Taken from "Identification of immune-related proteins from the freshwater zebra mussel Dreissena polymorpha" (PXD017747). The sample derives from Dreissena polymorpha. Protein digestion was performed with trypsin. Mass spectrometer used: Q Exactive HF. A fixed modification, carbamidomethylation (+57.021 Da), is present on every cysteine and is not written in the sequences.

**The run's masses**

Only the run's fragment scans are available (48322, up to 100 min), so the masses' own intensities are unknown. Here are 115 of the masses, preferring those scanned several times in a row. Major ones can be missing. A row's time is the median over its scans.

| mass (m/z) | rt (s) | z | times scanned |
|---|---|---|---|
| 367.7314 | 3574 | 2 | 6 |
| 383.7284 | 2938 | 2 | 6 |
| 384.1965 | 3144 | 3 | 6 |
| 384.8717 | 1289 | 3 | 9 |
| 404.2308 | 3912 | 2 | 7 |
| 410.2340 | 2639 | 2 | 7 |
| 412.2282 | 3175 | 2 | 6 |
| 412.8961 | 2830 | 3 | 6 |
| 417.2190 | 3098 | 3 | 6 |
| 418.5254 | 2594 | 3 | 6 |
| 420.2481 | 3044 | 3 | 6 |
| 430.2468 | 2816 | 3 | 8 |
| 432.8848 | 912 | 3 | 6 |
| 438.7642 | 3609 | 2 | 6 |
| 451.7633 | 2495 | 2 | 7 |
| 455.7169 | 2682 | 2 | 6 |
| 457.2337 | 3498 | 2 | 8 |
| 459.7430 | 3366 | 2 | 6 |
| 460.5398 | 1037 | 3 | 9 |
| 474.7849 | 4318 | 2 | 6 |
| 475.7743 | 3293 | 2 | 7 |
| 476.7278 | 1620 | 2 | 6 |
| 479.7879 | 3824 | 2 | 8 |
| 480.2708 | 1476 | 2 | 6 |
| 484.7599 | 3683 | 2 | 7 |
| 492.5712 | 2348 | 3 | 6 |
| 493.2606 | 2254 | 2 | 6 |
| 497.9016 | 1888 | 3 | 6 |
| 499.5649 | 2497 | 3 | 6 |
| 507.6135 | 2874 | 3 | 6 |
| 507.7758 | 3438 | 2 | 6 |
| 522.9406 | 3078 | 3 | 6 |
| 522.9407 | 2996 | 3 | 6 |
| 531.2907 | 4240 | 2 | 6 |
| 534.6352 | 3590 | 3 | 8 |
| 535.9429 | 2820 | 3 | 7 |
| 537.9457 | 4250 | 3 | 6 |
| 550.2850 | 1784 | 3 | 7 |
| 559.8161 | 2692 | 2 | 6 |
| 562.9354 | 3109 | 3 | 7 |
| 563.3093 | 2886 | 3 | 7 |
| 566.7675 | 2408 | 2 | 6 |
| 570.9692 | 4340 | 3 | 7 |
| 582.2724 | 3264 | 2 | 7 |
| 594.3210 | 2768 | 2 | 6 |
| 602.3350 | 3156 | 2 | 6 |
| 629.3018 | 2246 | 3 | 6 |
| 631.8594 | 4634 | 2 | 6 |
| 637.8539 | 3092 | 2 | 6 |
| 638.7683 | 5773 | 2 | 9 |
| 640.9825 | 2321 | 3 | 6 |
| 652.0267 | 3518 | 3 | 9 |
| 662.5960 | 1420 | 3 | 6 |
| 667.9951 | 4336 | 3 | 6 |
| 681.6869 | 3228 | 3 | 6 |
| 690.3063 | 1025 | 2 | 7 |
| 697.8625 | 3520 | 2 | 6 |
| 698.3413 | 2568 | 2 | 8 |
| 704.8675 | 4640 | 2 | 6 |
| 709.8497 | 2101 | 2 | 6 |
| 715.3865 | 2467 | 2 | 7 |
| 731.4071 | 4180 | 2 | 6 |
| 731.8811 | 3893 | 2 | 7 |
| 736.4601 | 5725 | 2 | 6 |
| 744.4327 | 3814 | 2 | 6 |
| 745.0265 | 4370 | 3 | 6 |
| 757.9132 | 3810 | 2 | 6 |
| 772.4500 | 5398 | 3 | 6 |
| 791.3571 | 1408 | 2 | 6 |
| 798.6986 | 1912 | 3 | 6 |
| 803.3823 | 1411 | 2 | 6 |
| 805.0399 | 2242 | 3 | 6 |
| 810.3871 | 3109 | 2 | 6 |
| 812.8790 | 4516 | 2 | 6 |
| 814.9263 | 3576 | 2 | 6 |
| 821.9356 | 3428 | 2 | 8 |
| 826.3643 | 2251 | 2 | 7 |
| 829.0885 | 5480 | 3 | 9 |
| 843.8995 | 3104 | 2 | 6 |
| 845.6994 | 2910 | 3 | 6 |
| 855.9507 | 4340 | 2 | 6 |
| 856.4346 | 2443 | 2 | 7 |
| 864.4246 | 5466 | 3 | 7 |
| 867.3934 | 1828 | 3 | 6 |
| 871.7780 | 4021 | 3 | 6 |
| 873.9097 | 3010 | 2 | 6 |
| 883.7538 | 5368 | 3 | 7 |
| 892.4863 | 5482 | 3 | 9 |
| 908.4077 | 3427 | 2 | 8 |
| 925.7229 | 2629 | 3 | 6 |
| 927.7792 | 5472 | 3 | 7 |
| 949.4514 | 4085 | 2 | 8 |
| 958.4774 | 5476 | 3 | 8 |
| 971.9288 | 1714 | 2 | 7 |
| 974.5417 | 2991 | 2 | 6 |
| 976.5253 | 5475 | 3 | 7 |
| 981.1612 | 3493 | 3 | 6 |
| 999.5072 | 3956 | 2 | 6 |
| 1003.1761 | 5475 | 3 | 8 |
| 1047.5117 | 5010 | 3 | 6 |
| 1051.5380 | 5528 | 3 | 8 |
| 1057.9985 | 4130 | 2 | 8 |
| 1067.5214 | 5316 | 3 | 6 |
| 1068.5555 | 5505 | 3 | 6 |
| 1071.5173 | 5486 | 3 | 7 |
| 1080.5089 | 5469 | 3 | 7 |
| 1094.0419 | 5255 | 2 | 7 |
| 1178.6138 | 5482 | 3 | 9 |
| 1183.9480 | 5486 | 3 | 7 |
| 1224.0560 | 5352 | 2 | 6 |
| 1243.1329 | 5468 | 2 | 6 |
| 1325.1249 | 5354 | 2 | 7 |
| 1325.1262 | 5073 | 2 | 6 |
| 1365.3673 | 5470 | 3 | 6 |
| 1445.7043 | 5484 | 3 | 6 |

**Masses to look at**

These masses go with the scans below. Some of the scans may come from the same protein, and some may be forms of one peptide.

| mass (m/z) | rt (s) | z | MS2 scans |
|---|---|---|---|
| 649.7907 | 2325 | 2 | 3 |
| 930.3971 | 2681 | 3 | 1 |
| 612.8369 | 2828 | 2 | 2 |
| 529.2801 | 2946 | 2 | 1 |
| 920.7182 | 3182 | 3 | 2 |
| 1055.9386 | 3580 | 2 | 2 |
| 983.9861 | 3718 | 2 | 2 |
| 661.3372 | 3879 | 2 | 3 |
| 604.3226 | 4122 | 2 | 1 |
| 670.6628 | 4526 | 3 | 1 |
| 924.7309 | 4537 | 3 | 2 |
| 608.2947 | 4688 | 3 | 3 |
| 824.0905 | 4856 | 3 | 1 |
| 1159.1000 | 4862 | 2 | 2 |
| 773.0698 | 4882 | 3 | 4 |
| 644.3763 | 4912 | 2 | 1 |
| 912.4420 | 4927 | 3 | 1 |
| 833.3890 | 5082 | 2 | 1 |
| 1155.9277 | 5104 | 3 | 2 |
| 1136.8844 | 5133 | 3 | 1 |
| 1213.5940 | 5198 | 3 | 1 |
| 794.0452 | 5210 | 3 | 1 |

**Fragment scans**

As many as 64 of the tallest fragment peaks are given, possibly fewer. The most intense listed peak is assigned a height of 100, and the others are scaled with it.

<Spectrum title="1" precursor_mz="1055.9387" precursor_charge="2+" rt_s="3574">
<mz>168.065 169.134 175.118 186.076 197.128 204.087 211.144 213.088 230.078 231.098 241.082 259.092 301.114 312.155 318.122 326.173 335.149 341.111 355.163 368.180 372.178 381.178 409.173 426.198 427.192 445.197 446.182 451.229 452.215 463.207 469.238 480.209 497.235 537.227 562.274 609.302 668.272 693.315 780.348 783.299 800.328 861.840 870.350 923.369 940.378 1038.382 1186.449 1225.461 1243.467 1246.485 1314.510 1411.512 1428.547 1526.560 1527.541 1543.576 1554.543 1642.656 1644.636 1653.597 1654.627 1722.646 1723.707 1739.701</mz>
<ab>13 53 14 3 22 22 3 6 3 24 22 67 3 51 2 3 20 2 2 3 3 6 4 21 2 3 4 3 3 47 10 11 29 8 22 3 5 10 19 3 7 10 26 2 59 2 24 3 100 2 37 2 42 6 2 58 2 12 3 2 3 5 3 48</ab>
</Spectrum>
What each peak is: 175.118 [y1 +R], 335.149 [y2 +C], 463.207 [y3 +Q], 562.274 [y4 +V], 693.315 [y5 +M], 780.348 [y6 +S], 940.378 [y7 +C], 1186.449 [y9 +MD], 1243.467 [y10 +G], 1314.510 [y11 +A], 1428.547 [y12 +N], 1543.576 [y13 +D], 1739.701 [y15 +PV], 870.350 [y15²⁺], 259.092 [b2 +EE], 372.178 [b3 +I], 318.122 [y2-NH3], 445.197 [y3-H2O], 446.182 [y3-NH3], 1038.382 [y8-NH3], 1225.461 [y10-H2O], 1411.512 [y12-NH3], 1526.560 [y13-NH3], 861.840 [y15-NH3²⁺], 241.082 [b2-H2O], 231.098 [a2], 169.134 [internal PV-CO], 197.128 [internal PV], 211.144 [internal IP], 230.078 [internal DN], 301.114 [internal DNA], 312.155 [internal PVD], 426.198 [internal PVDN], 497.235 [internal PVDNA]
Peptide call: EEIPVDNAGMDCSMVQCR
Confidence: near certain, 99%
Close rivals: none found
From: Alpha-2-macroglobulin (DPMN_107739, A0A9D4K7I7)

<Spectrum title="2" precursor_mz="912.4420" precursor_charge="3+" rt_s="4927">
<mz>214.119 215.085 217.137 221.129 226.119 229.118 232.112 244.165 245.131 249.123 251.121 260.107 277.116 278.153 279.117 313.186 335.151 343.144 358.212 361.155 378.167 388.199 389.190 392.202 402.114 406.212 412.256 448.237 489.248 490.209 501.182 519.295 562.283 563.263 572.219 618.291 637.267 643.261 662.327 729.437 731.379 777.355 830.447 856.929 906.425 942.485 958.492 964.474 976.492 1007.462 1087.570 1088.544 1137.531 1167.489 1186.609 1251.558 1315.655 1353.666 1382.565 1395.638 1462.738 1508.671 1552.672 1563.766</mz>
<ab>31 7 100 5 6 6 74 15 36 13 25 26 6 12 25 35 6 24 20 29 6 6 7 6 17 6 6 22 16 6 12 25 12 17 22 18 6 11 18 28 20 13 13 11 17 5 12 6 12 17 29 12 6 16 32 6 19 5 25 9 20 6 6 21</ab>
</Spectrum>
What each peak is: 278.153 [y2 +MK], 406.212 [y3 +Q], 519.295 [y4 +L], 729.437 [y6 +PI], 976.492 [y8 +SC], 1251.558 [y10 +DC], 1508.671 [y13 +LGS], 964.474 [y16²⁺ +KYQ], 245.131 [b2 +MI], 358.212 [b3 +L], 388.199 [y3-H2O], 389.190 [y3-NH3], 958.492 [y8-H2O], 217.137 [a2]
Peptide call: MILDSFVKYQLGSDCSCPILQMK with an M+2 precursor
Confidence: very likely, 85%
Close rivals: MILDSFVKYQ(deam)LGSDCSCPILQMK with an M+1 precursor (long shot, 5%)
A deamidated peptide is hard to tell from a heavier isotope of the unmodified one.
From: Alpha-2-macroglobulin (DPMN_107739, A0A9D4K7I7)

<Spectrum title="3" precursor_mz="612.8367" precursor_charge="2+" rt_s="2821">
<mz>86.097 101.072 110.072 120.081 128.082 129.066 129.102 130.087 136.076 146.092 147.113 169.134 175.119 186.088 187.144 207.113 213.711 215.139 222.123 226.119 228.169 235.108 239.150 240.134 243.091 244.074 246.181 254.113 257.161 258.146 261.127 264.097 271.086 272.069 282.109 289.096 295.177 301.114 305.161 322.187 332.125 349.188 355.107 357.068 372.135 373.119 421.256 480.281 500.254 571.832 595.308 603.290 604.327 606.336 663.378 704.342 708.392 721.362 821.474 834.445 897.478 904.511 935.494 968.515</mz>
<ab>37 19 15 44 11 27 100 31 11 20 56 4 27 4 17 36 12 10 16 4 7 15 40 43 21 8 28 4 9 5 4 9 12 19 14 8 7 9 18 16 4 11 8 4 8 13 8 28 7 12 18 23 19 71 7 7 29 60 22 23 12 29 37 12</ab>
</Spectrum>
What each peak is: 147.113 [y1 +K], 246.181 [y2 +V], 480.281 [y4 +SF], 595.308 [y5 +D], 708.392 [y6 +L], 821.474 [y7 +I], 968.515 [y8 +M(ox)], 257.161 [b2 +QK], 129.102 [y1-H2O], 130.087 [y1-NH3], 228.169 [y2-H2O], 904.511 [y8-CH4SO], 239.150 [b2-H2O], 240.134 [b2-NH3], 500.254 [b4-NH3], 101.072 [a1], 604.327 [precursor-NH3²⁺], 86.097 [L/I immonium], 120.081 [F immonium]
Peptide call: QKM(ox)ILDSFVK
Confidence: near certain, 99%
Close rivals: none found
From: Alpha-2-macroglobulin (DPMN_107739, A0A9D4K7I7)
Likely also present: QCTIDGQVFR (2+), giving 175.119 [y1], 289.096 [b2], 322.187 [y2], 421.256 [y3], 606.336 [y5], 721.362 [y6], 834.445 [y7], 935.494 [y8]

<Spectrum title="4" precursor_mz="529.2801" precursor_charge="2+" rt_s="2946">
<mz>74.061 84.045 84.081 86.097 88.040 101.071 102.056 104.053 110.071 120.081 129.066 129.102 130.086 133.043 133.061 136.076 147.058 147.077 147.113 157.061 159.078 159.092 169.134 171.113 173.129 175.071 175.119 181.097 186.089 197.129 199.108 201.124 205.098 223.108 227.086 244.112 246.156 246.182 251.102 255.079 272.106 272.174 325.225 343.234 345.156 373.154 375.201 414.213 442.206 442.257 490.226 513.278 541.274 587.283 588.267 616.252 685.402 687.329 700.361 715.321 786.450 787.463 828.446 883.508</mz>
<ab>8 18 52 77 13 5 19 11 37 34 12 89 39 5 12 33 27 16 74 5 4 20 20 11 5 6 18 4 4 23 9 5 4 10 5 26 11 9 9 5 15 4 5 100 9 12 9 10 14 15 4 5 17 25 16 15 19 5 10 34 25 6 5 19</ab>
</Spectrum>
What each peak is: 147.113 [y1 +K], 246.182 [y2 +V], 343.234 [y3 +P], 685.402 [y6 +GWV], 786.450 [y7 +T], 883.508 [y8 +P], 442.257 [y8²⁺], 272.106 [b2 +(carb)-MP], 373.154 [b3 +T], 616.252 [b5 +GW], 715.321 [b6 +V], 129.102 [y1-H2O], 130.086 [y1-NH3], 325.225 [y3-H2O], 147.058 [a1], 244.112 [a2], 345.156 [a3], 687.329 [a6], 442.206 [internal PTGW], 541.274 [internal PTGWV], 74.061 [T immonium], 84.081 [K-NH3 immonium], 104.053 [M immonium], 159.092 [W immonium]
Peptide call: (carb)-MPTGWVPVK
Confidence: very likely, 85%
Close rivals: something else (long shot, 15%)
From: Alpha-2-macroglobulin (DPMN_107739, A0A9D4K7I7)

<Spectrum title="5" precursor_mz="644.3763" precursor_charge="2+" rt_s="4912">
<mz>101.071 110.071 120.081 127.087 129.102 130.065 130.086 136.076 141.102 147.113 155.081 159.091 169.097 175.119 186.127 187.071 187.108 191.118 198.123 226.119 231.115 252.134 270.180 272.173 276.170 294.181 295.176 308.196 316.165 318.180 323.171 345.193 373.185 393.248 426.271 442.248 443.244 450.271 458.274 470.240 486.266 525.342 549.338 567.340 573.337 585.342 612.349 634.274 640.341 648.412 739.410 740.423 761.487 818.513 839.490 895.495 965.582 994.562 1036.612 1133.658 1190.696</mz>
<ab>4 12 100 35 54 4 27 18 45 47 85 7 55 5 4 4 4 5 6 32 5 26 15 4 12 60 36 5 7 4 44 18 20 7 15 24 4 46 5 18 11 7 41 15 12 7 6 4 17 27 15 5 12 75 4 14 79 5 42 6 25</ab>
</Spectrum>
What each peak is: 147.113 [y1 +K], 294.181 [y2 +F], 393.248 [y3 +V], 450.271 [y4 +G], 549.338 [y5 +V], 648.412 [y6 +V], 761.487 [y7 +L], 818.513 [y8 +G], 965.582 [y9 +F], 1036.612 [y10 +A], 1133.658 [y11 +P], 567.340 [y11²⁺], 1190.696 [y12 +G], 155.081 [b2 +PG], 252.134 [b3 +P], 323.171 [b4 +A], 470.240 [b5 +F], 640.341 [b7 +GL], 739.410 [b8 +V], 895.495 [b10 +VG], 994.562 [b11 +V], 129.102 [y1-H2O], 130.086 [y1-NH3], 276.170 [y2-H2O], 127.087 [a2], 295.176 [a4], 612.349 [a7], 141.102 [internal PA-CO], 169.097 [internal PA], 226.119 [internal GPA], 270.180 [internal GLV], 316.165 [internal PAF], 318.180 [internal FGL], 373.185 [internal GPAF], 585.342 [internal PAFGLV], 120.081 [F immonium]
Peptide call: PGPAFGLVVGVFK
Confidence: near certain, 99%
Close rivals: none found
From: Alpha-2-macroglobulin (DPMN_107739, A0A9D4K7I7)

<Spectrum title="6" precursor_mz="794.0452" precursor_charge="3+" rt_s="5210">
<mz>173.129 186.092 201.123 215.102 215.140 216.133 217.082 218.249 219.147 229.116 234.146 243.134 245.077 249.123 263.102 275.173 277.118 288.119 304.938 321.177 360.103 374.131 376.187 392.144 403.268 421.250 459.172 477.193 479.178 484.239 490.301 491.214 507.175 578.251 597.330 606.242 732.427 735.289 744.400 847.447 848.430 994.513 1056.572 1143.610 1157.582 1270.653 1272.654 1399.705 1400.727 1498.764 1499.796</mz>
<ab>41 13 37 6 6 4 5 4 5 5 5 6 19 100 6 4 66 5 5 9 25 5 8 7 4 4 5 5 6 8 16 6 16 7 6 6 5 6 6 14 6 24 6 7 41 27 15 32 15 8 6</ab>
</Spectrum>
What each peak is: 275.173 [y2 +QK], 403.268 [y3 +K], 490.301 [y4 +S], 732.427 [y6 +EL], 847.447 [y7 +D], 994.513 [y8 +F], 1157.582 [y9 +Y], 1270.653 [y10 +L], 1399.705 [y11 +E], 1498.764 [y12 +V], 277.118 [b2 +FE], 376.187 [b3 +V], 491.214 [b4 +D], 735.289 [b6 +ED], 249.123 [a2], 173.129 [internal LS-CO], 201.123 [internal LS], 215.102 [internal VD], 215.140 [internal EL-CO], 216.133 [internal SK], 217.082 [internal DE-CO], 243.134 [internal EL], 245.077 [internal DE], 263.102 [internal DF], 360.103 [internal DED], 392.144 [internal EDF], 459.172 [internal VDED], 507.175 [internal DEDF]
Peptide call: FEVDEDFVELYFDELSKQK
Confidence: near certain, 99%
Close rivals: none found
From: Alpha-2-macroglobulin (DPMN_107739, A0A9D4K7I7)

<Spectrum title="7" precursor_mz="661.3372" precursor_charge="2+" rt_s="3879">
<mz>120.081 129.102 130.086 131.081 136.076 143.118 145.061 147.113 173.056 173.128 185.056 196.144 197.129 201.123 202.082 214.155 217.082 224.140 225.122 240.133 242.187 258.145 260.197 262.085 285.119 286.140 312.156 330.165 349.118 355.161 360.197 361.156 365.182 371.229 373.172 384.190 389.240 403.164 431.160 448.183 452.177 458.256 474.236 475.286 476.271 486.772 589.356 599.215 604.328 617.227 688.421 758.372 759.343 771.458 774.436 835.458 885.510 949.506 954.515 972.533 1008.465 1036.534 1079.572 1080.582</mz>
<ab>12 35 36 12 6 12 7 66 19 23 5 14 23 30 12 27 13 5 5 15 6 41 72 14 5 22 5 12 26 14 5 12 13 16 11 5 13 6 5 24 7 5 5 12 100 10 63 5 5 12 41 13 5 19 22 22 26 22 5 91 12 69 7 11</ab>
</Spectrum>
What each peak is: 147.113 [y1 +K], 260.197 [y2 +I], 389.240 [y3 +E], 476.271 [y4 +S], 589.356 [y5 +I], 688.421 [y6 +V], 835.458 [y7 +M(ox)], 949.506 [y8 +N], 1036.534 [y9 +S], 173.056 [b2 +DG], 286.140 [b3 +I], 373.172 [b4 +S], 129.102 [y1-H2O], 130.086 [y1-NH3], 242.187 [y2-H2O], 371.229 [y3-H2O], 458.256 [y4-H2O], 771.458 [y7-CH4SO], 885.510 [y8-CH4SO], 972.533 [y9-CH4SO], 355.161 [b4-H2O], 617.227 [b6-NH3], 145.061 [a2], 258.145 [a3], 173.128 [internal IS-CO], 201.123 [internal IS], 202.082 [internal SN], 217.082 [internal SE], 262.085 [internal NM(ox)], 312.156 [internal ISE-H2O], 330.165 [internal ISE], 349.118 [internal SNM(ox)], 360.197 [internal M(ox)VI], 361.156 [internal NM(ox)V], 448.183 [internal SNM(ox)V], 474.236 [internal NM(ox)VI]
Peptide call: DGISNM(ox)VISEIK
Confidence: near certain, 99%
Close rivals: none found
From: Alpha-2-macroglobulin (DPMN_107739, A0A9D4K7I7)

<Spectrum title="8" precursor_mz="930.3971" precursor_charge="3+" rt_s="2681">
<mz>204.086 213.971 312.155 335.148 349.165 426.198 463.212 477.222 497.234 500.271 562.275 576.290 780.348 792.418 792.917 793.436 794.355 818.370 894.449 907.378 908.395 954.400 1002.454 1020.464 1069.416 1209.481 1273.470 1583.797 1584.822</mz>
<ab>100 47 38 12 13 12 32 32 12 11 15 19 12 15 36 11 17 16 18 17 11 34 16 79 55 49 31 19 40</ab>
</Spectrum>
What each peak is: 349.165 [y2 +CR(me)], 477.222 [y3 +Q], 576.290 [y4 +V], 794.355 [y6 +SM], 954.400 [y7 +C], 1069.416 [y8 +D], 1273.470 [y10 +GM(ox)], 907.378 [b8], 1020.464 [b9 +I], 1209.481 [y10-CH4SO], 1002.454 [b9-H2O], 312.155 [internal PVD], 426.198 [internal PVDN], 497.234 [internal PVDNA], 500.271 [internal KEEI]
Peptide call: TTCGTKEEIPVDNAGM(ox)DCSMVQCR(me)
Confidence: long shot, 25%
Close rivals: TTCGTKEEIPVDNAGM(ox)D(me)CSMVQCR (long shot, 15%); something else (toss-up, 60%)
Localization is not certain.
From: Alpha-2-macroglobulin (DPMN_107739, A0A9D4K7I7), if the peptide is right

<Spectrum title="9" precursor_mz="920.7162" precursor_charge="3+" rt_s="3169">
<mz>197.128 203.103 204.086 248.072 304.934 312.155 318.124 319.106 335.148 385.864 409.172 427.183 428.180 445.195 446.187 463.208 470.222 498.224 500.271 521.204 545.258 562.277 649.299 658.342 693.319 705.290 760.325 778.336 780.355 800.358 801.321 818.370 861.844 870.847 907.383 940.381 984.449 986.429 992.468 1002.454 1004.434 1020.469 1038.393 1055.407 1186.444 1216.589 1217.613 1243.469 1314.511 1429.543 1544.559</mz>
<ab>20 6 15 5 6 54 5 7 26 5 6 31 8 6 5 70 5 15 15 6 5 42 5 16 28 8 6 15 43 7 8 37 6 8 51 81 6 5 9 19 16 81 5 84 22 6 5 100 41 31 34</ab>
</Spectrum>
Against scan 1, the neutral mass is about 649.26 Da heavier. Shared peaks include scan 1's y3, y4, y5, y6, y7, y9, y10 and y11.
What each peak is: 335.148 [y2 +CR], 463.208 [y3 +Q], 562.277 [y4 +V], 693.319 [y5 +M], 780.355 [y6 +S], 940.381 [y7 +C], 1055.407 [y8 +D], 1186.444 [y9 +M], 1243.469 [y10 +G], 1314.511 [y11 +A], 1429.543 [y12 +N(deam)], 1544.559 [y13 +D], 870.847 [y15²⁺ +PV], 203.103 [b2 +TT], 521.204 [b5 +CGT], 649.299 [b6 +K], 778.336 [b7 +E], 907.383 [b8 +E], 1020.469 [b9 +I], 1216.589 [b11 +PV], 318.124 [y2-NH3], 446.187 [y3-NH3], 1038.393 [y8-NH3], 861.844 [y15-H2O²⁺], 760.325 [b7-H2O], 445.195 [b8-H2O²⁺], 1002.454 [b9-H2O], 992.468 [a9], 197.128 [internal PV], 248.072 [internal CS], 312.155 [internal PVD], 319.106 [internal TCG], 427.183 [internal PVDN(deam)], 498.224 [internal PVDN(deam)A], 500.271 [internal KEEI]
Peptide call: TTCGTKEEIPVDN(deam)AGMDCSMVQCR
Confidence: near certain, 99%
Close rivals: none found
From: Alpha-2-macroglobulin (DPMN_107739, A0A9D4K7I7)

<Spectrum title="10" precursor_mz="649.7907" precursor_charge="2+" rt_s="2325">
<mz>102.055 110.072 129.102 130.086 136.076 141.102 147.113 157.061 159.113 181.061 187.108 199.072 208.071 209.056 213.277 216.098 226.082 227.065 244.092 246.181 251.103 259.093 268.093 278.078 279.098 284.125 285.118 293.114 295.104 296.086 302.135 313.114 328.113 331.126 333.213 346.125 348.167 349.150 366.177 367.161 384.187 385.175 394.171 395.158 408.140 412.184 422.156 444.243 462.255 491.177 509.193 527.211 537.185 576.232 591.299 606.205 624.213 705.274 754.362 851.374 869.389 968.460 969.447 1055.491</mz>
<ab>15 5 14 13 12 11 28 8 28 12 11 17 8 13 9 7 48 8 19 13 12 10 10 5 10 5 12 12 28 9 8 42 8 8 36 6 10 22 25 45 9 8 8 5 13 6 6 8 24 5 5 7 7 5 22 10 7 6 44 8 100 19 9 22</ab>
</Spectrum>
What each peak is: 147.113 [y1 +K], 246.181 [y2 +V], 333.213 [y3 +S], 462.255 [y4 +E], 591.299 [y5 +E], 754.362 [y6 +Y], 869.389 [y7 +D], 968.460 [y8 +V], 1055.491 [y9 +S], 244.092 [b2 +EN], 331.126 [b3 +S], 129.102 [y1-H2O], 130.086 [y1-NH3], 444.243 [y4-H2O], 851.374 [y7-H2O], 226.082 [b2-H2O], 227.065 [b2-NH3], 313.114 [b3-H2O], 412.184 [b4-H2O], 527.211 [b5-H2O], 102.055 [a1], 216.098 [a2], 159.113 [internal SV-CO], 187.108 [internal SV], 251.103 [internal DY-CO], 259.093 [internal EE], 279.098 [internal DY], 284.125 [internal SVD-H2O], 293.114 [internal YE], 302.135 [internal SVD], 328.113 [internal EES-H2O], 346.125 [internal EES], 408.140 [internal DYE], 422.156 [internal YEE], 537.185 [internal DYEE], 136.076 [Y immonium]
Peptide call: ENSVDYEESVK
Confidence: near certain, 99%
Close rivals: none found
From: Alpha-2-macroglobulin (DPMN_107739, A0A9D4K7I7)

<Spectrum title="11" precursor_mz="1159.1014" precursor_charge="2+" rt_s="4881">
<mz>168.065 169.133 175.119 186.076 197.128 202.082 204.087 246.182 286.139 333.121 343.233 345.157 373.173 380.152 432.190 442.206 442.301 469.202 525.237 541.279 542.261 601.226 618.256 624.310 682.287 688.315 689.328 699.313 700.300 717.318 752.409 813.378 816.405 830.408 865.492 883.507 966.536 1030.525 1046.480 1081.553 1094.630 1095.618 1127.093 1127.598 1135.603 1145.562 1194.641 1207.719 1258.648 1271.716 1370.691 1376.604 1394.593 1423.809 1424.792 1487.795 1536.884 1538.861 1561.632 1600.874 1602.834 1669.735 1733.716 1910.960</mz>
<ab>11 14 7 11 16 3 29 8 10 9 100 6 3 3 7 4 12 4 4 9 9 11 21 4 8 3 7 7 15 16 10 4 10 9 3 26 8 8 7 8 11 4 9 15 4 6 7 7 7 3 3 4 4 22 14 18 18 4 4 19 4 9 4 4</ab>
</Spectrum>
Compared with scan 4, this peptide measures about 1259.64 Da heavier. The peaks in common include scan 4's y2, y3 and y8.
What each peak is: 246.182 [y2 +VK], 343.233 [y3 +P], 442.301 [y4 +V], 883.507 [y8], 1030.525 [y9 +M(ox)], 1271.716 [y11 +IK], 1487.795 [y13 +SE], 1600.874 [y14 +I], 286.139 [b3 +DGI], 373.173 [b4 +S], 618.256 [b6 +NM], 717.318 [b7 +V], 830.408 [b8 +I], 1046.480 [b10 +SE], 865.492 [y8-H2O], 966.536 [y9-CH4SO], 1094.630 [y10-CH4SO], 1207.719 [y11-CH4SO], 1536.884 [y14-CH4SO], 469.202 [b5-H2O], 601.226 [b6-NH3], 699.313 [b7-H2O], 700.300 [b7-NH3], 813.378 [b8-NH3], 1370.691 [b13-CH4SO], 1910.960 [b18-CH4SO], 689.328 [a7], 1127.093 [precursor-CH4SO²⁺], 169.133 [internal VP-CO], 197.128 [internal VP], 202.082 [internal SN], 333.121 [internal SNM], 345.157 [internal NMV], 432.190 [internal SNMV], 442.206 [internal PTGW], 541.279 [internal PTGWV], 1127.598 [precursor-CH4SO²⁺ iso1]
Peptide call: DGISNMVISEIKM(ox)PTGWVPVK
Confidence: near certain, 99%
Close rivals: none found
From: Alpha-2-macroglobulin (DPMN_107739, A0A9D4K7I7)

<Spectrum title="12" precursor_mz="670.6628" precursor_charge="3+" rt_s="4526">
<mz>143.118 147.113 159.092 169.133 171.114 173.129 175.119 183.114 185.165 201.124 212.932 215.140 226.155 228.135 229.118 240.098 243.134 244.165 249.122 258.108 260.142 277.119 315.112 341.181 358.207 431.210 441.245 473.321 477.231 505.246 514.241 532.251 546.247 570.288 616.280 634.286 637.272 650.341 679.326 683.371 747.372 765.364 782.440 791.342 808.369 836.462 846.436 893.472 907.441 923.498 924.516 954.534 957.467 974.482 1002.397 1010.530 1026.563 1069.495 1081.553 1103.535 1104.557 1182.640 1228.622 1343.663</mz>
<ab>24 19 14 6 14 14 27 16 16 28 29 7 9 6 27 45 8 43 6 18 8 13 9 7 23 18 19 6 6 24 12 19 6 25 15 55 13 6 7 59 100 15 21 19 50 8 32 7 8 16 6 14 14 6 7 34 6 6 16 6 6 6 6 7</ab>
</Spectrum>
What each peak is: 147.113 [y1 +K], 244.165 [y2 +P], 358.207 [y3 +N], 505.246 [y4 +M(ox)], 634.286 [y5 +E], 747.372 [y6 +I], 846.436 [y7 +V], 974.482 [y8 +Q], 1103.535 [y9 +E], 431.210 [b3 +(carb)-KCV], 532.251 [b4 +T], 679.326 [b5 +F], 808.369 [b6 +E], 907.441 [b7 +V], 226.155 [y2-H2O], 341.181 [y3-NH3], 441.245 [y4-CH4SO], 570.288 [y5-CH4SO], 616.280 [y5-H2O], 683.371 [y6-CH4SO], 782.440 [y7-CH4SO], 957.467 [y8-NH3], 315.112 [b2-NH3], 514.241 [b4-H2O], 791.342 [b6-NH3], 173.129 [internal VT-CO], 183.114 [internal VT-H2O], 201.124 [internal VT], 215.140 [internal IE-CO], 228.135 [internal QV], 229.118 [internal EV], 240.098 [internal EQ-H2O], 243.134 [internal IE], 249.122 [internal TF], 258.108 [internal EQ], 277.119 [internal FE], 477.231 [internal VTFE]
Peptide call: (carb)-KCVTFEVEQVIEM(ox)NPK
Confidence: likely, 65%
Close rivals: K(carb)CVTFEVEQVIEM(ox)NPK (long shot, 25%)
Localization is not certain.
From: Alpha-2-macroglobulin (DPMN_107739, A0A9D4K7I7)

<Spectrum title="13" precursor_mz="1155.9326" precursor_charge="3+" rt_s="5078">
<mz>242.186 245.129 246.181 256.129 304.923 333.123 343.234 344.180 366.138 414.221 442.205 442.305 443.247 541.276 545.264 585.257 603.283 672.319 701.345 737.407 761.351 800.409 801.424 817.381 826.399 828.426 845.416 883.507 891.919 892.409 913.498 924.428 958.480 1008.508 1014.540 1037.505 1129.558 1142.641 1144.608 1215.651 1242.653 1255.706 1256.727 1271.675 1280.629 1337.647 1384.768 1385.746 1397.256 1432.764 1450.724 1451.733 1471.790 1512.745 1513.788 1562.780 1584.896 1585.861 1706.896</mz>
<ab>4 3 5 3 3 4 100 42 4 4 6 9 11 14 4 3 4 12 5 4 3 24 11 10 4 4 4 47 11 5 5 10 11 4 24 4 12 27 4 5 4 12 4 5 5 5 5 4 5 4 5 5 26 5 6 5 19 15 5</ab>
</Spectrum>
Against scan 11, the neutral mass is about 1148.59 Da heavier. Recurring here: scan 11's y2, y3, y4 and y8.
What each peak is: 246.181 [y2 +VK], 343.234 [y3 +P], 442.305 [y4 +V], 883.507 [y8], 1014.540 [y9 +M], 1142.641 [y10 +K], 1255.706 [y11 +I], 1384.768 [y12 +E], 1471.790 [y13 +S], 1584.896 [y14 +I], 1271.675 [y23²⁺], 344.180 [b3 +TLE], 443.247 [b4 +V], 603.283 [b5 +C], 761.351 [b7 +AS], 924.428 [b8 +Y], 1037.505 [b9 +L], 1280.629 [b11 +KD], 1337.647 [b12 +G], 1450.724 [b13 +I], 826.399 [b15²⁺ +SN], 891.919 [b16²⁺ +M], 1512.745 [b27²⁺], 242.186 [internal LK], 256.129 [internal PTG], 333.123 [internal SNM], 442.205 [internal PTGW], 541.276 [internal PTGWV], 1451.733 [b13 iso1]
Peptide call: TLEVCASYLKDGISNMVISEIKMPTGWVPVK
Confidence: near certain, 99%
Close rivals: none found
From: Alpha-2-macroglobulin (DPMN_107739, A0A9D4K7I7)

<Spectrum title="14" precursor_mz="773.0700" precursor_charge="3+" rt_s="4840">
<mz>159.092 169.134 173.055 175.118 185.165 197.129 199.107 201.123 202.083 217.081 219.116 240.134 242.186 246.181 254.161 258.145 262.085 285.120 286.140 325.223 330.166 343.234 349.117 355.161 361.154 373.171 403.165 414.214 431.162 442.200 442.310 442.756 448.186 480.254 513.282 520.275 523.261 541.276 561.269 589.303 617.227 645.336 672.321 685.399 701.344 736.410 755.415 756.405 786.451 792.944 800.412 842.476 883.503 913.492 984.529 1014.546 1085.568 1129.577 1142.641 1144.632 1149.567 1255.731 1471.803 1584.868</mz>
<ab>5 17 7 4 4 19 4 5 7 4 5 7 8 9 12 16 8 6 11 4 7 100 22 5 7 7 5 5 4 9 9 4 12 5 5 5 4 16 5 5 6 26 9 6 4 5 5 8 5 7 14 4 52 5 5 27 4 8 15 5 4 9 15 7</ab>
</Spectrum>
Same neutral mass as scan 11, at another charge. A modification may sit on another residue here, which would move the fragments between the two sites. The peaks in common include that scan's b3, b4, y2, y3 and y8.
What each peak is: 246.181 [y2 +VK], 343.234 [y3 +P], 685.399 [y6 +GWV], 786.451 [y7 +T], 883.503 [y8 +P], 1014.546 [y9 +M], 1142.641 [y10 +K], 1255.731 [y11 +I], 1471.803 [y13 +SE], 736.410 [y13²⁺], 1584.868 [y14 +I], 792.944 [y14²⁺], 842.476 [y15²⁺ +V], 173.055 [b2 +DG], 286.140 [b3 +I], 373.171 [b4 +S], 325.223 [y3-H2O], 355.161 [b4-H2O], 617.227 [b6-NH3], 258.145 [a3], 169.134 [internal VP-CO], 197.129 [internal VP], 199.107 [internal PT], 201.123 [internal IS], 202.083 [internal SN], 217.081 [internal SE], 242.186 [internal IK], 262.085 [internal NM(ox)], 330.166 [internal ISE], 349.117 [internal SNM(ox)], 361.154 [internal NM(ox)V], 448.186 [internal SNM(ox)V], 541.276 [internal PTGWV], 159.092 [W immonium]
Peptide call: DGISNM(ox)VISEIKMPTGWVPVK
Confidence: near certain, 99%
Close rivals: none found
From: Alpha-2-macroglobulin (DPMN_107739, A0A9D4K7I7)

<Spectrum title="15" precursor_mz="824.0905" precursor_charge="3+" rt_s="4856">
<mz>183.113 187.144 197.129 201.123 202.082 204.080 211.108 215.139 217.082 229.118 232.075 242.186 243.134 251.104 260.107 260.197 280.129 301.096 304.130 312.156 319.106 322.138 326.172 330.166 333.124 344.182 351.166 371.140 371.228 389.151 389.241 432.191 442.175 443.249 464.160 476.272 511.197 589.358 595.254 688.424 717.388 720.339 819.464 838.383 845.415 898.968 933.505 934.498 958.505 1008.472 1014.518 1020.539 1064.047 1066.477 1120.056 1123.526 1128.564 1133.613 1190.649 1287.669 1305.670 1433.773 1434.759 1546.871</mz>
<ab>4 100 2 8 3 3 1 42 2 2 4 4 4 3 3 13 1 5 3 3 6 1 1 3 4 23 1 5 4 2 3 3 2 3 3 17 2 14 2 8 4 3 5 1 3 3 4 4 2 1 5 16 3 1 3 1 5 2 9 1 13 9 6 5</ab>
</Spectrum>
Compared with scan 13, the neutral mass is about 995.53 Da lighter. The peaks in common include that scan's b3 and b4. Shifted by that mass: scan 13's y12 to 389.241 (y3 here), y13 to 476.272 (y4 here), y14 to 589.358 (y5 here).
What each peak is: 260.197 [y2 +IK], 389.241 [y3 +E], 476.272 [y4 +S], 589.358 [y5 +I], 688.424 [y6 +V], 819.464 [y7 +M], 933.505 [y8 +N], 1020.539 [y9 +S], 1133.613 [y10 +I], 1190.649 [y11 +G], 1305.670 [y12 +D], 1433.773 [y13 +K], 717.388 [y13²⁺], 1546.871 [y14 +L], 898.968 [y16²⁺ +SY], 934.498 [y17²⁺ +A], 1014.518 [y18²⁺ +C], 1064.047 [y19²⁺ +V], 1128.564 [y20²⁺ +E], 215.139 [b2 +TL], 344.182 [b3 +E], 443.249 [b4 +V], 242.186 [y2-H2O], 371.228 [y3-H2O], 1287.669 [y12-H2O], 1120.056 [y20-NH3²⁺], 197.129 [b2-H2O], 326.172 [b3-H2O], 187.144 [a2], 183.113 [internal IS-H2O], 201.123 [internal IS], 202.082 [internal SN], 204.080 [internal CA-CO], 211.108 [internal EV-H2O], 217.082 [internal SE], 229.118 [internal EV], 232.075 [internal CA], 243.134 [internal LE], 251.104 [internal SY], 260.107 [internal VC], 301.096 [internal CAS-H2O], 304.130 [internal ASY-H2O], 312.156 [internal ISE-H2O], 319.106 [internal CAS], 322.138 [internal ASY], 330.166 [internal ISE], 333.124 [internal SNM], 371.140 [internal EVC-H2O], 389.151 [internal EVC], 432.191 [internal SNMV]
Peptide call: TLEVCASYLKDGISNMVISEIK
Confidence: near certain, 99%
Close rivals: none found
From: Alpha-2-macroglobulin (DPMN_107739, A0A9D4K7I7)

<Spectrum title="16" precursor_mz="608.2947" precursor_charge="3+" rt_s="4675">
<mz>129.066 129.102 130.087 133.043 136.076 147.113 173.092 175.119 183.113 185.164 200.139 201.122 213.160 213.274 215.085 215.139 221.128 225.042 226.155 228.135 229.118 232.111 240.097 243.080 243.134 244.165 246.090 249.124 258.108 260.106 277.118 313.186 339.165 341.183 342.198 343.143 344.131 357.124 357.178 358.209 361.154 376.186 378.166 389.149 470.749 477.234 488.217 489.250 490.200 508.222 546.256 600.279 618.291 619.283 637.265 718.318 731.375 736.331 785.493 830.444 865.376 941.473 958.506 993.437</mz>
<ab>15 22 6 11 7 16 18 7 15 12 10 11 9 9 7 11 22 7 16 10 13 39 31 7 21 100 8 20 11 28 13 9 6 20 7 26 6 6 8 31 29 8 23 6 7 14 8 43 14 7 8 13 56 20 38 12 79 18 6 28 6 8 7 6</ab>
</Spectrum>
What each peak is: 147.113 [y1 +K], 244.165 [y2 +P], 358.209 [y3 +N], 489.250 [y4 +M], 618.291 [y5 +E], 731.375 [y6 +I], 830.444 [y7 +V], 958.506 [y8 +Q], 260.106 [b2 +CV], 361.154 [b3 +T], 508.222 [b4 +F], 637.265 [b5 +E], 736.331 [b6 +V], 865.376 [b7 +E], 993.437 [b8 +Q], 129.102 [y1-H2O], 130.087 [y1-NH3], 226.155 [y2-H2O], 341.183 [y3-NH3], 600.279 [y5-H2O], 941.473 [y8-NH3], 470.749 [y8-H2O²⁺], 343.143 [b3-H2O], 718.318 [b6-H2O], 133.043 [a1], 232.111 [a2], 183.113 [internal VT-H2O], 185.164 [internal VI-CO], 200.139 [internal QV-CO], 201.122 [internal VT], 213.160 [internal VI], 215.139 [internal IE-CO], 221.128 [internal TF-CO], 228.135 [internal QV], 229.118 [internal EV], 240.097 [internal EQ-H2O], 243.134 [internal IE], 246.090 [internal MN], 249.124 [internal TF], 258.108 [internal EQ], 277.118 [internal FE], 339.165 [internal VEQ-H2O], 357.178 [internal VEQ], 376.186 [internal FEV], 378.166 [internal TFE], 477.234 [internal VTFE], 488.217 [internal IEMN]
Peptide call: CVTFEVEQVIEMNPK
Confidence: near certain, 99%
Close rivals: none found
From: Alpha-2-macroglobulin (DPMN_107739, A0A9D4K7I7)

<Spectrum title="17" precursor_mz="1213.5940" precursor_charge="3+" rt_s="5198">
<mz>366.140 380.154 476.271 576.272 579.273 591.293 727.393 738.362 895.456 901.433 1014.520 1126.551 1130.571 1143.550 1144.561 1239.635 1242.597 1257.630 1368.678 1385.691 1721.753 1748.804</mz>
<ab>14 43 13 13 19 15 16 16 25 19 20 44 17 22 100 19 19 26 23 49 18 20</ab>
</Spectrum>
What each peak is: 476.271 [y4], 591.293 [y5 +D], 738.362 [y6 +F], 901.433 [y7 +Y], 1014.520 [y8 +L], 1143.550 [y9 +E], 1748.804 [y14], 1126.551 [y18²⁺], 1144.561 [b11], 1257.630 [b12 +I], 1385.691 [b13 +Q], 895.456 [b16²⁺ +KFE], 1368.678 [b24²⁺], 1239.635 [b12-H2O]
Peptide call: QSLRELASSGDIQKFEVDEDFVELYFDELSK with an M+2 precursor
Confidence: very likely, 90%
Close rivals: none found
From: Alpha-2-macroglobulin (DPMN_107739, A0A9D4K7I7)

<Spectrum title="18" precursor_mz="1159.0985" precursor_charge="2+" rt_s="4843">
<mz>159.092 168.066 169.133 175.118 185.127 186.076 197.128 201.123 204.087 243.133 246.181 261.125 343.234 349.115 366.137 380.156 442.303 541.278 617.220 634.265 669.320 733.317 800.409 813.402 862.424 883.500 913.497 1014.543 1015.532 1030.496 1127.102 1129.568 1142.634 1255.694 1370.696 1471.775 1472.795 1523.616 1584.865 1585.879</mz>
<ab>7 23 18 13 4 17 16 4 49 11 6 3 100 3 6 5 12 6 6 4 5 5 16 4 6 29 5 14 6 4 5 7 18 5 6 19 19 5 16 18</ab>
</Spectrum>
Same neutral mass as scan 14, at another charge and at about the same time. Recurring here: scan 14's y2, y3, y8, y9, y10, y13 and y14.
What each peak is: 246.181 [y2 +VK], 343.234 [y3 +P], 442.303 [y4 +V], 883.500 [y8], 1014.543 [y9 +M], 1142.634 [y10 +K], 1471.775 [y13 +SEI], 1584.865 [y14 +I], 733.317 [b7], 617.220 [b6-NH3], 669.320 [b7-CH4SO], 1370.696 [b13-CH4SO], 1127.102 [precursor-CH4SO²⁺], 169.133 [internal VP-CO], 197.128 [internal VP], 201.123 [internal IS], 243.133 [internal EI], 349.115 [internal SNM(ox)], 541.278 [internal PTGWV], 159.092 [W immonium], 1585.879 [y14 iso1]
Peptide call: DGISNM(ox)VISEIKMPTGWVPVK
Confidence: very likely, 90%
Close rivals: none found
From: Alpha-2-macroglobulin (DPMN_107739, A0A9D4K7I7)

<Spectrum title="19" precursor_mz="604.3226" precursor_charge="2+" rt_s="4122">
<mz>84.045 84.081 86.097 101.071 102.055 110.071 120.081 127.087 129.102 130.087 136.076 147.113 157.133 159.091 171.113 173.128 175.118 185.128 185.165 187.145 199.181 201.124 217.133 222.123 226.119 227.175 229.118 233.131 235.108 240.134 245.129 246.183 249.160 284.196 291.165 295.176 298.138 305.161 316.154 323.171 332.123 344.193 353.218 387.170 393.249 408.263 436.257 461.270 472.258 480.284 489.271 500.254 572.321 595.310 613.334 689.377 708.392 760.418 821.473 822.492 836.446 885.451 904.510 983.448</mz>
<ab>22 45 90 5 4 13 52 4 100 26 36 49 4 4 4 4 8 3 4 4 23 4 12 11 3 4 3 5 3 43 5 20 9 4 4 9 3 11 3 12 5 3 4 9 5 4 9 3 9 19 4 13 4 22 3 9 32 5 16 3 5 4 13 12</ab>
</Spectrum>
Compared with scan 3, this peptide measures about 17.03 Da lighter. The peaks in common include scan 3's y1, y2, y4, y5, y6 and y7. Shifted by that mass: scan 3's b2 to 240.134.
What each peak is: 147.113 [y1 +K], 246.183 [y2 +V], 393.249 [y3 +F], 480.284 [y4 +S], 595.310 [y5 +D], 708.392 [y6 +L], 821.473 [y7 +I], 240.134 [b2 +(pyro)-QK], 387.170 [b3 +M(ox)], 500.254 [b4 +I], 613.334 [b5 +L], 129.102 [y1-H2O], 130.087 [y1-NH3], 904.510 [y8-CH4SO], 222.123 [b2-H2O], 323.171 [b3-CH4SO], 436.257 [b4-CH4SO], 84.045 [a1], 472.258 [a4], 572.321 [precursor-CH4SO²⁺], 199.181 [internal IL-CO], 201.124 [internal LD-CO], 227.175 [internal IL], 229.118 [internal LD], 235.108 [internal SF], 84.081 [K-NH3 immonium], 86.097 [L/I immonium], 101.071 [Q immonium], 120.081 [F immonium]
Peptide call: (pyro)-QKM(ox)ILDSFVK
Confidence: near certain, 99%
Close rivals: none found
From: Alpha-2-macroglobulin (DPMN_107739, A0A9D4K7I7)

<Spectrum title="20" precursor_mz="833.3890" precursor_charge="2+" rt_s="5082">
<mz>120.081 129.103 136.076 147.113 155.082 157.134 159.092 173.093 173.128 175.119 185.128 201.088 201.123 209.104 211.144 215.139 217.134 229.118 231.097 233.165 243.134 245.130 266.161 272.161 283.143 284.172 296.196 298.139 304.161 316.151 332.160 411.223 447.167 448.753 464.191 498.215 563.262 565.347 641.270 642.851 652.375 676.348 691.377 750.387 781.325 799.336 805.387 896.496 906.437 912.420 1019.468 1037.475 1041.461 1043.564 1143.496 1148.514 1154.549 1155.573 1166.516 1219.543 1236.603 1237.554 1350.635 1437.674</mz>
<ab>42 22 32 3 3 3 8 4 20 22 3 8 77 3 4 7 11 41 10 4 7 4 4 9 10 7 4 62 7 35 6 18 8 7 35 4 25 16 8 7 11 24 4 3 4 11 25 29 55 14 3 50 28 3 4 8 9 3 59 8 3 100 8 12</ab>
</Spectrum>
What each peak is: 175.119 [y1 +R], 304.161 [y2 +E], 464.191 [y3 +C], 563.262 [y4 +V], 676.348 [y5 +L], 805.387 [y6 +E], 906.437 [y7 +T], 1037.475 [y8 +M], 1166.516 [y9 +E], 1237.554 [y10 +A], 1350.635 [y11 +I], 1437.674 [y12 +S], 229.118 [b2 +DI], 316.151 [b3 +S], 447.167 [y3-NH3], 1019.468 [y8-H2O], 1148.514 [y9-H2O], 1219.543 [y10-H2O], 298.139 [b3-H2O], 411.223 [b4-H2O], 201.123 [a2], 157.134 [internal IA-CO], 173.093 [internal AE-CO], 185.128 [internal IA], 201.088 [internal AE], 215.139 [internal EL-CO], 231.097 [internal TE], 243.134 [internal EL], 272.161 [internal SIA]
Peptide call: DISIAEMTELVCER
Confidence: very likely, 90%
Close rivals: none found
From: Alpha-2-macroglobulin (DPMN_107739, A0A9D4K7I7)

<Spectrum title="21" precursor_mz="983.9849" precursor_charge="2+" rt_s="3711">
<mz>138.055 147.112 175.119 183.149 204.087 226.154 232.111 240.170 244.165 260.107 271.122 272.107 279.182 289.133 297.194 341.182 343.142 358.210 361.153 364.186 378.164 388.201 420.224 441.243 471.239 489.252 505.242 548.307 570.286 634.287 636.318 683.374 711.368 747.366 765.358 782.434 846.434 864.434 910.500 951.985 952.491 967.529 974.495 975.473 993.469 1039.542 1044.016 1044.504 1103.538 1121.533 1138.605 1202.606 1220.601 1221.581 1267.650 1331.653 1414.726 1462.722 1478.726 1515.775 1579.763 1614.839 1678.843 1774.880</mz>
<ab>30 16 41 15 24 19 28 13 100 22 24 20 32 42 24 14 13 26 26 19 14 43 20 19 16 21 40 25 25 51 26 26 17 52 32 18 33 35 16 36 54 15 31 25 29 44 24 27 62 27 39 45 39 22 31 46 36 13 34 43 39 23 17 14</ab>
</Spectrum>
Against scan 16, this peptide measures about 144.09 Da heavier. Recurring here: scan 16's y1, y2 and y3.
What each peak is: 147.112 [y1 +K], 244.165 [y2 +P], 358.210 [y3 +N], 505.242 [y4 +M(ox)], 634.287 [y5 +E], 747.366 [y6 +I], 846.434 [y7 +V], 974.495 [y8 +Q], 1103.538 [y9 +E], 1202.606 [y10 +V], 1331.653 [y11 +E], 1478.726 [y12 +F], 1579.763 [y13 +T], 1678.843 [y14 +V], 289.133 [b2 +KC], 388.201 [b3 +V], 489.252 [b4 +T], 636.318 [b5 +F], 765.358 [b6 +E], 864.434 [b7 +V], 993.469 [b8 +E], 1121.533 [b9 +Q], 1220.601 [b10 +V], 1462.722 [b12 +IE], 226.154 [y2-H2O], 341.182 [y3-NH3], 441.243 [y4-CH4SO], 570.286 [y5-CH4SO], 683.374 [y6-CH4SO], 910.500 [y8-CH4SO], 1039.542 [y9-CH4SO], 1138.605 [y10-CH4SO], 1267.650 [y11-CH4SO], 1414.726 [y12-CH4SO], 1515.775 [y13-CH4SO], 1614.839 [y14-CH4SO], 271.122 [b2-H2O], 272.107 [b2-NH3], 471.239 [b4-H2O], 951.985 [precursor-CH4SO²⁺], 975.473 [precursor-NH3²⁺], 232.111 [internal CV-CO], 260.107 [internal CV], 343.142 [internal CVT-H2O], 361.153 [internal CVT], 378.164 [internal TFE], 952.491 [precursor-CH4SO²⁺ iso1]
Peptide call: KCVTFEVEQVIEM(ox)NPK
Confidence: near certain, 99%
Close rivals: none found
From: Alpha-2-macroglobulin (DPMN_107739, A0A9D4K7I7)

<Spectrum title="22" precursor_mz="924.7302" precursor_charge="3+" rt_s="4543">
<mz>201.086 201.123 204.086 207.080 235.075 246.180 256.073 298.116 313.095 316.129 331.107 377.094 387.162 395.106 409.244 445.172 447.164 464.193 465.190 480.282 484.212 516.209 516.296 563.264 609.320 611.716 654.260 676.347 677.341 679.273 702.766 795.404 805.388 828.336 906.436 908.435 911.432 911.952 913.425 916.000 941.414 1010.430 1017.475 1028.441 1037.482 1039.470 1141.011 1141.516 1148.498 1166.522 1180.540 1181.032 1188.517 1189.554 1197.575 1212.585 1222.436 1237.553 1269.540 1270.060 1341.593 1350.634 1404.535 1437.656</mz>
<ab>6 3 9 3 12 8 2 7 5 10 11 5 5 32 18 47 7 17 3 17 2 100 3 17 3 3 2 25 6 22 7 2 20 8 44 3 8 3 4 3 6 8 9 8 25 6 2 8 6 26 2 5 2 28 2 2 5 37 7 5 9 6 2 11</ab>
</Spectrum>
Relative to scan 20, this peptide measures about 1106.41 Da heavier. Shared peaks include that scan's y5, y6, y7, y8, y9, y10, y11 and y12.
What each peak is: 464.193 [y3 +CER], 563.264 [y4 +V], 676.347 [y5 +L], 805.388 [y6 +E], 906.436 [y7 +T], 1037.482 [y8 +M], 1166.522 [y9 +E], 1237.553 [y10 +A], 1350.634 [y11 +I], 1437.656 [y12 +S], 911.432 [y15²⁺ +RDI], 1017.475 [y17²⁺ +PD], 1141.011 [y19²⁺ +SC], 1189.554 [y20²⁺ +P], 1269.540 [y21²⁺ +C], 235.075 [b2 +M(ox)S], 395.106 [b3 +C], 1222.436 [b10], 611.716 [b10²⁺], 447.164 [y3-NH3], 1148.498 [y9-H2O], 1180.540 [y20-H2O²⁺], 1181.032 [y20-NH3²⁺], 331.107 [b3-CH4SO], 377.094 [b3-H2O], 1404.535 [b12-H2O], 702.766 [b12-H2O²⁺], 207.080 [a2], 201.086 [internal AE], 201.123 [internal IS], 387.162 [internal DRD], 484.212 [internal PDRD]
Peptide call: M(ox)SCPSCPDRDISIAEMTELVCER
Confidence: near certain, 99%
Close rivals: none found
From: Alpha-2-macroglobulin (DPMN_107739, A0A9D4K7I7)

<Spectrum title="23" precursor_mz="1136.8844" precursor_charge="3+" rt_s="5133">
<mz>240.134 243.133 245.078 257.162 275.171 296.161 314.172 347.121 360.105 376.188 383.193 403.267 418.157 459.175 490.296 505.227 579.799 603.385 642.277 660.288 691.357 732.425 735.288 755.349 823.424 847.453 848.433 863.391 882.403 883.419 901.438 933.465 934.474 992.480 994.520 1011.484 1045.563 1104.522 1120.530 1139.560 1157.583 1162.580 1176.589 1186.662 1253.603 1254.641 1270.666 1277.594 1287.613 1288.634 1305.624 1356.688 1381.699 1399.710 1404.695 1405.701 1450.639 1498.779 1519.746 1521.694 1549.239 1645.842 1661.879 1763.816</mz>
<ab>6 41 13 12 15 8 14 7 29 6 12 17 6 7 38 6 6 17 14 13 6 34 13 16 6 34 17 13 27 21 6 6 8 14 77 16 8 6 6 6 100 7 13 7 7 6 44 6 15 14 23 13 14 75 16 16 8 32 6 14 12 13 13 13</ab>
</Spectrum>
Compared with scan 6, this peptide measures about 1028.52 Da heavier. Recurring here: that scan's y4, y6, y7, y8, y9, y10, y11 and y12. Moved by the same mass: that scan's b2 to 1305.624 (b12 here), b3 to 1404.695 (b13 here), b4 to 1519.746 (b14 here), b6 to 1763.816 (b16 here).
What each peak is: 275.171 [y2 +QK], 403.267 [y3 +K], 490.296 [y4 +S], 603.385 [y5 +L], 732.425 [y6 +E], 847.453 [y7 +D], 994.520 [y8 +F], 1157.583 [y9 +Y], 1270.666 [y10 +L], 1399.710 [y11 +E], 1498.779 [y12 +V], 1645.842 [y13 +F], 823.424 [y13²⁺], 243.133 [b2 +EL], 314.172 [b3 +A], 660.288 [b7], 901.438 [b9 +IQ], 1176.589 [b11 +KF], 1305.624 [b12 +E], 1404.695 [b13 +V], 1519.746 [b14 +D], 1763.816 [b16 +ED], 882.403 [b16²⁺], 257.162 [y2-H2O], 1139.560 [y9-H2O], 1381.699 [y11-H2O], 691.357 [y11-H2O²⁺], 296.161 [b3-H2O], 383.193 [b4-H2O], 642.277 [b7-H2O], 755.349 [b8-H2O], 883.419 [b9-H2O], 579.799 [b11-H2O²⁺], 1287.613 [b12-H2O], 245.078 [internal DE], 347.121 [internal SSGD], 360.105 [internal DED], 376.188 [internal FEV], 459.175 [internal VDED], 505.227 [internal FDEL], 1405.701 [b13 iso1]
Peptide call: ELASSGDIQKFEVDEDFVELYFDELSKQK
Confidence: near certain, 99%
Close rivals: none found
From: Alpha-2-macroglobulin (DPMN_107739, A0A9D4K7I7)

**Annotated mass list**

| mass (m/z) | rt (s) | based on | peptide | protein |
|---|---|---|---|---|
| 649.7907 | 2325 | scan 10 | ENSVDYEESVK | Alpha-2-macroglobulin (A0A9D4K7I7) |
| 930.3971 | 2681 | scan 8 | TTCGTKEEIPVDNAGM(ox)DCSMVQCR(me) (only a guess) | Alpha-2-macroglobulin (A0A9D4K7I7), if the peptide is right |
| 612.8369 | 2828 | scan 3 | QKM(ox)ILDSFVK | Alpha-2-macroglobulin (A0A9D4K7I7) |
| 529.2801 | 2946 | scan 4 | (carb)-MPTGWVPVK | Alpha-2-macroglobulin (A0A9D4K7I7) |
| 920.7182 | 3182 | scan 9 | TTCGTKEEIPVDN(deam)AGMDCSMVQCR | Alpha-2-macroglobulin (A0A9D4K7I7) |
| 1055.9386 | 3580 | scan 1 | EEIPVDNAGMDCSMVQCR | Alpha-2-macroglobulin (A0A9D4K7I7) |
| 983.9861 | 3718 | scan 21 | KCVTFEVEQVIEM(ox)NPK | Alpha-2-macroglobulin (A0A9D4K7I7) |
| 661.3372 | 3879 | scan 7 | DGISNM(ox)VISEIK | Alpha-2-macroglobulin (A0A9D4K7I7) |
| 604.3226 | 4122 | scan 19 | (pyro)-QKM(ox)ILDSFVK | Alpha-2-macroglobulin (A0A9D4K7I7) |
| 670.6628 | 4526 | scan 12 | (carb)-KCVTFEVEQVIEM(ox)NPK (site uncertain) | Alpha-2-macroglobulin (A0A9D4K7I7) |
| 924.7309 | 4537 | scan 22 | M(ox)SCPSCPDRDISIAEMTELVCER | Alpha-2-macroglobulin (A0A9D4K7I7) |
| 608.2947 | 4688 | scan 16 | CVTFEVEQVIEMNPK | Alpha-2-macroglobulin (A0A9D4K7I7) |
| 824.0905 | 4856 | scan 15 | TLEVCASYLKDGISNMVISEIK | Alpha-2-macroglobulin (A0A9D4K7I7) |
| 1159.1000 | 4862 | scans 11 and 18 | DGISNMVISEIKM(ox)PTGWVPVK | Alpha-2-macroglobulin (A0A9D4K7I7) |
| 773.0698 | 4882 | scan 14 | DGISNM(ox)VISEIKMPTGWVPVK | Alpha-2-macroglobulin (A0A9D4K7I7) |
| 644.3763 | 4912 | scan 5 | PGPAFGLVVGVFK | Alpha-2-macroglobulin (A0A9D4K7I7) |
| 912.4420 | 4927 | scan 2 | MILDSFVKYQLGSDCSCPILQMK with an M+2 precursor | Alpha-2-macroglobulin (A0A9D4K7I7) |
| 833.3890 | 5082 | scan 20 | DISIAEMTELVCER | Alpha-2-macroglobulin (A0A9D4K7I7) |
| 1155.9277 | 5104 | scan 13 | TLEVCASYLKDGISNMVISEIKMPTGWVPVK | Alpha-2-macroglobulin (A0A9D4K7I7) |
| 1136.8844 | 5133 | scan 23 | ELASSGDIQKFEVDEDFVELYFDELSKQK | Alpha-2-macroglobulin (A0A9D4K7I7) |
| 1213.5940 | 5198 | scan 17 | QSLRELASSGDIQKFEVDEDFVELYFDELSK with an M+2 precursor | Alpha-2-macroglobulin (A0A9D4K7I7) |
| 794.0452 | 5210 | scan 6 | FEVDEDFVELYFDELSKQK | Alpha-2-macroglobulin (A0A9D4K7I7) |

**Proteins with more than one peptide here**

- Scans 1, 2, 3, 4, 5, 6, 7, 9, 10, 11, 12, 13, 14, 15, 16, 17, 18, 19, 20, 21, 22 and 23: 18 peptides of Alpha-2-macroglobulin (DPMN_107739, A0A9D4K7I7). These scans cover residues 1475-1487, 1499-1578, 1602-1659 and 1687-1711 of its 1786 residues. Scan 8 may belong here too.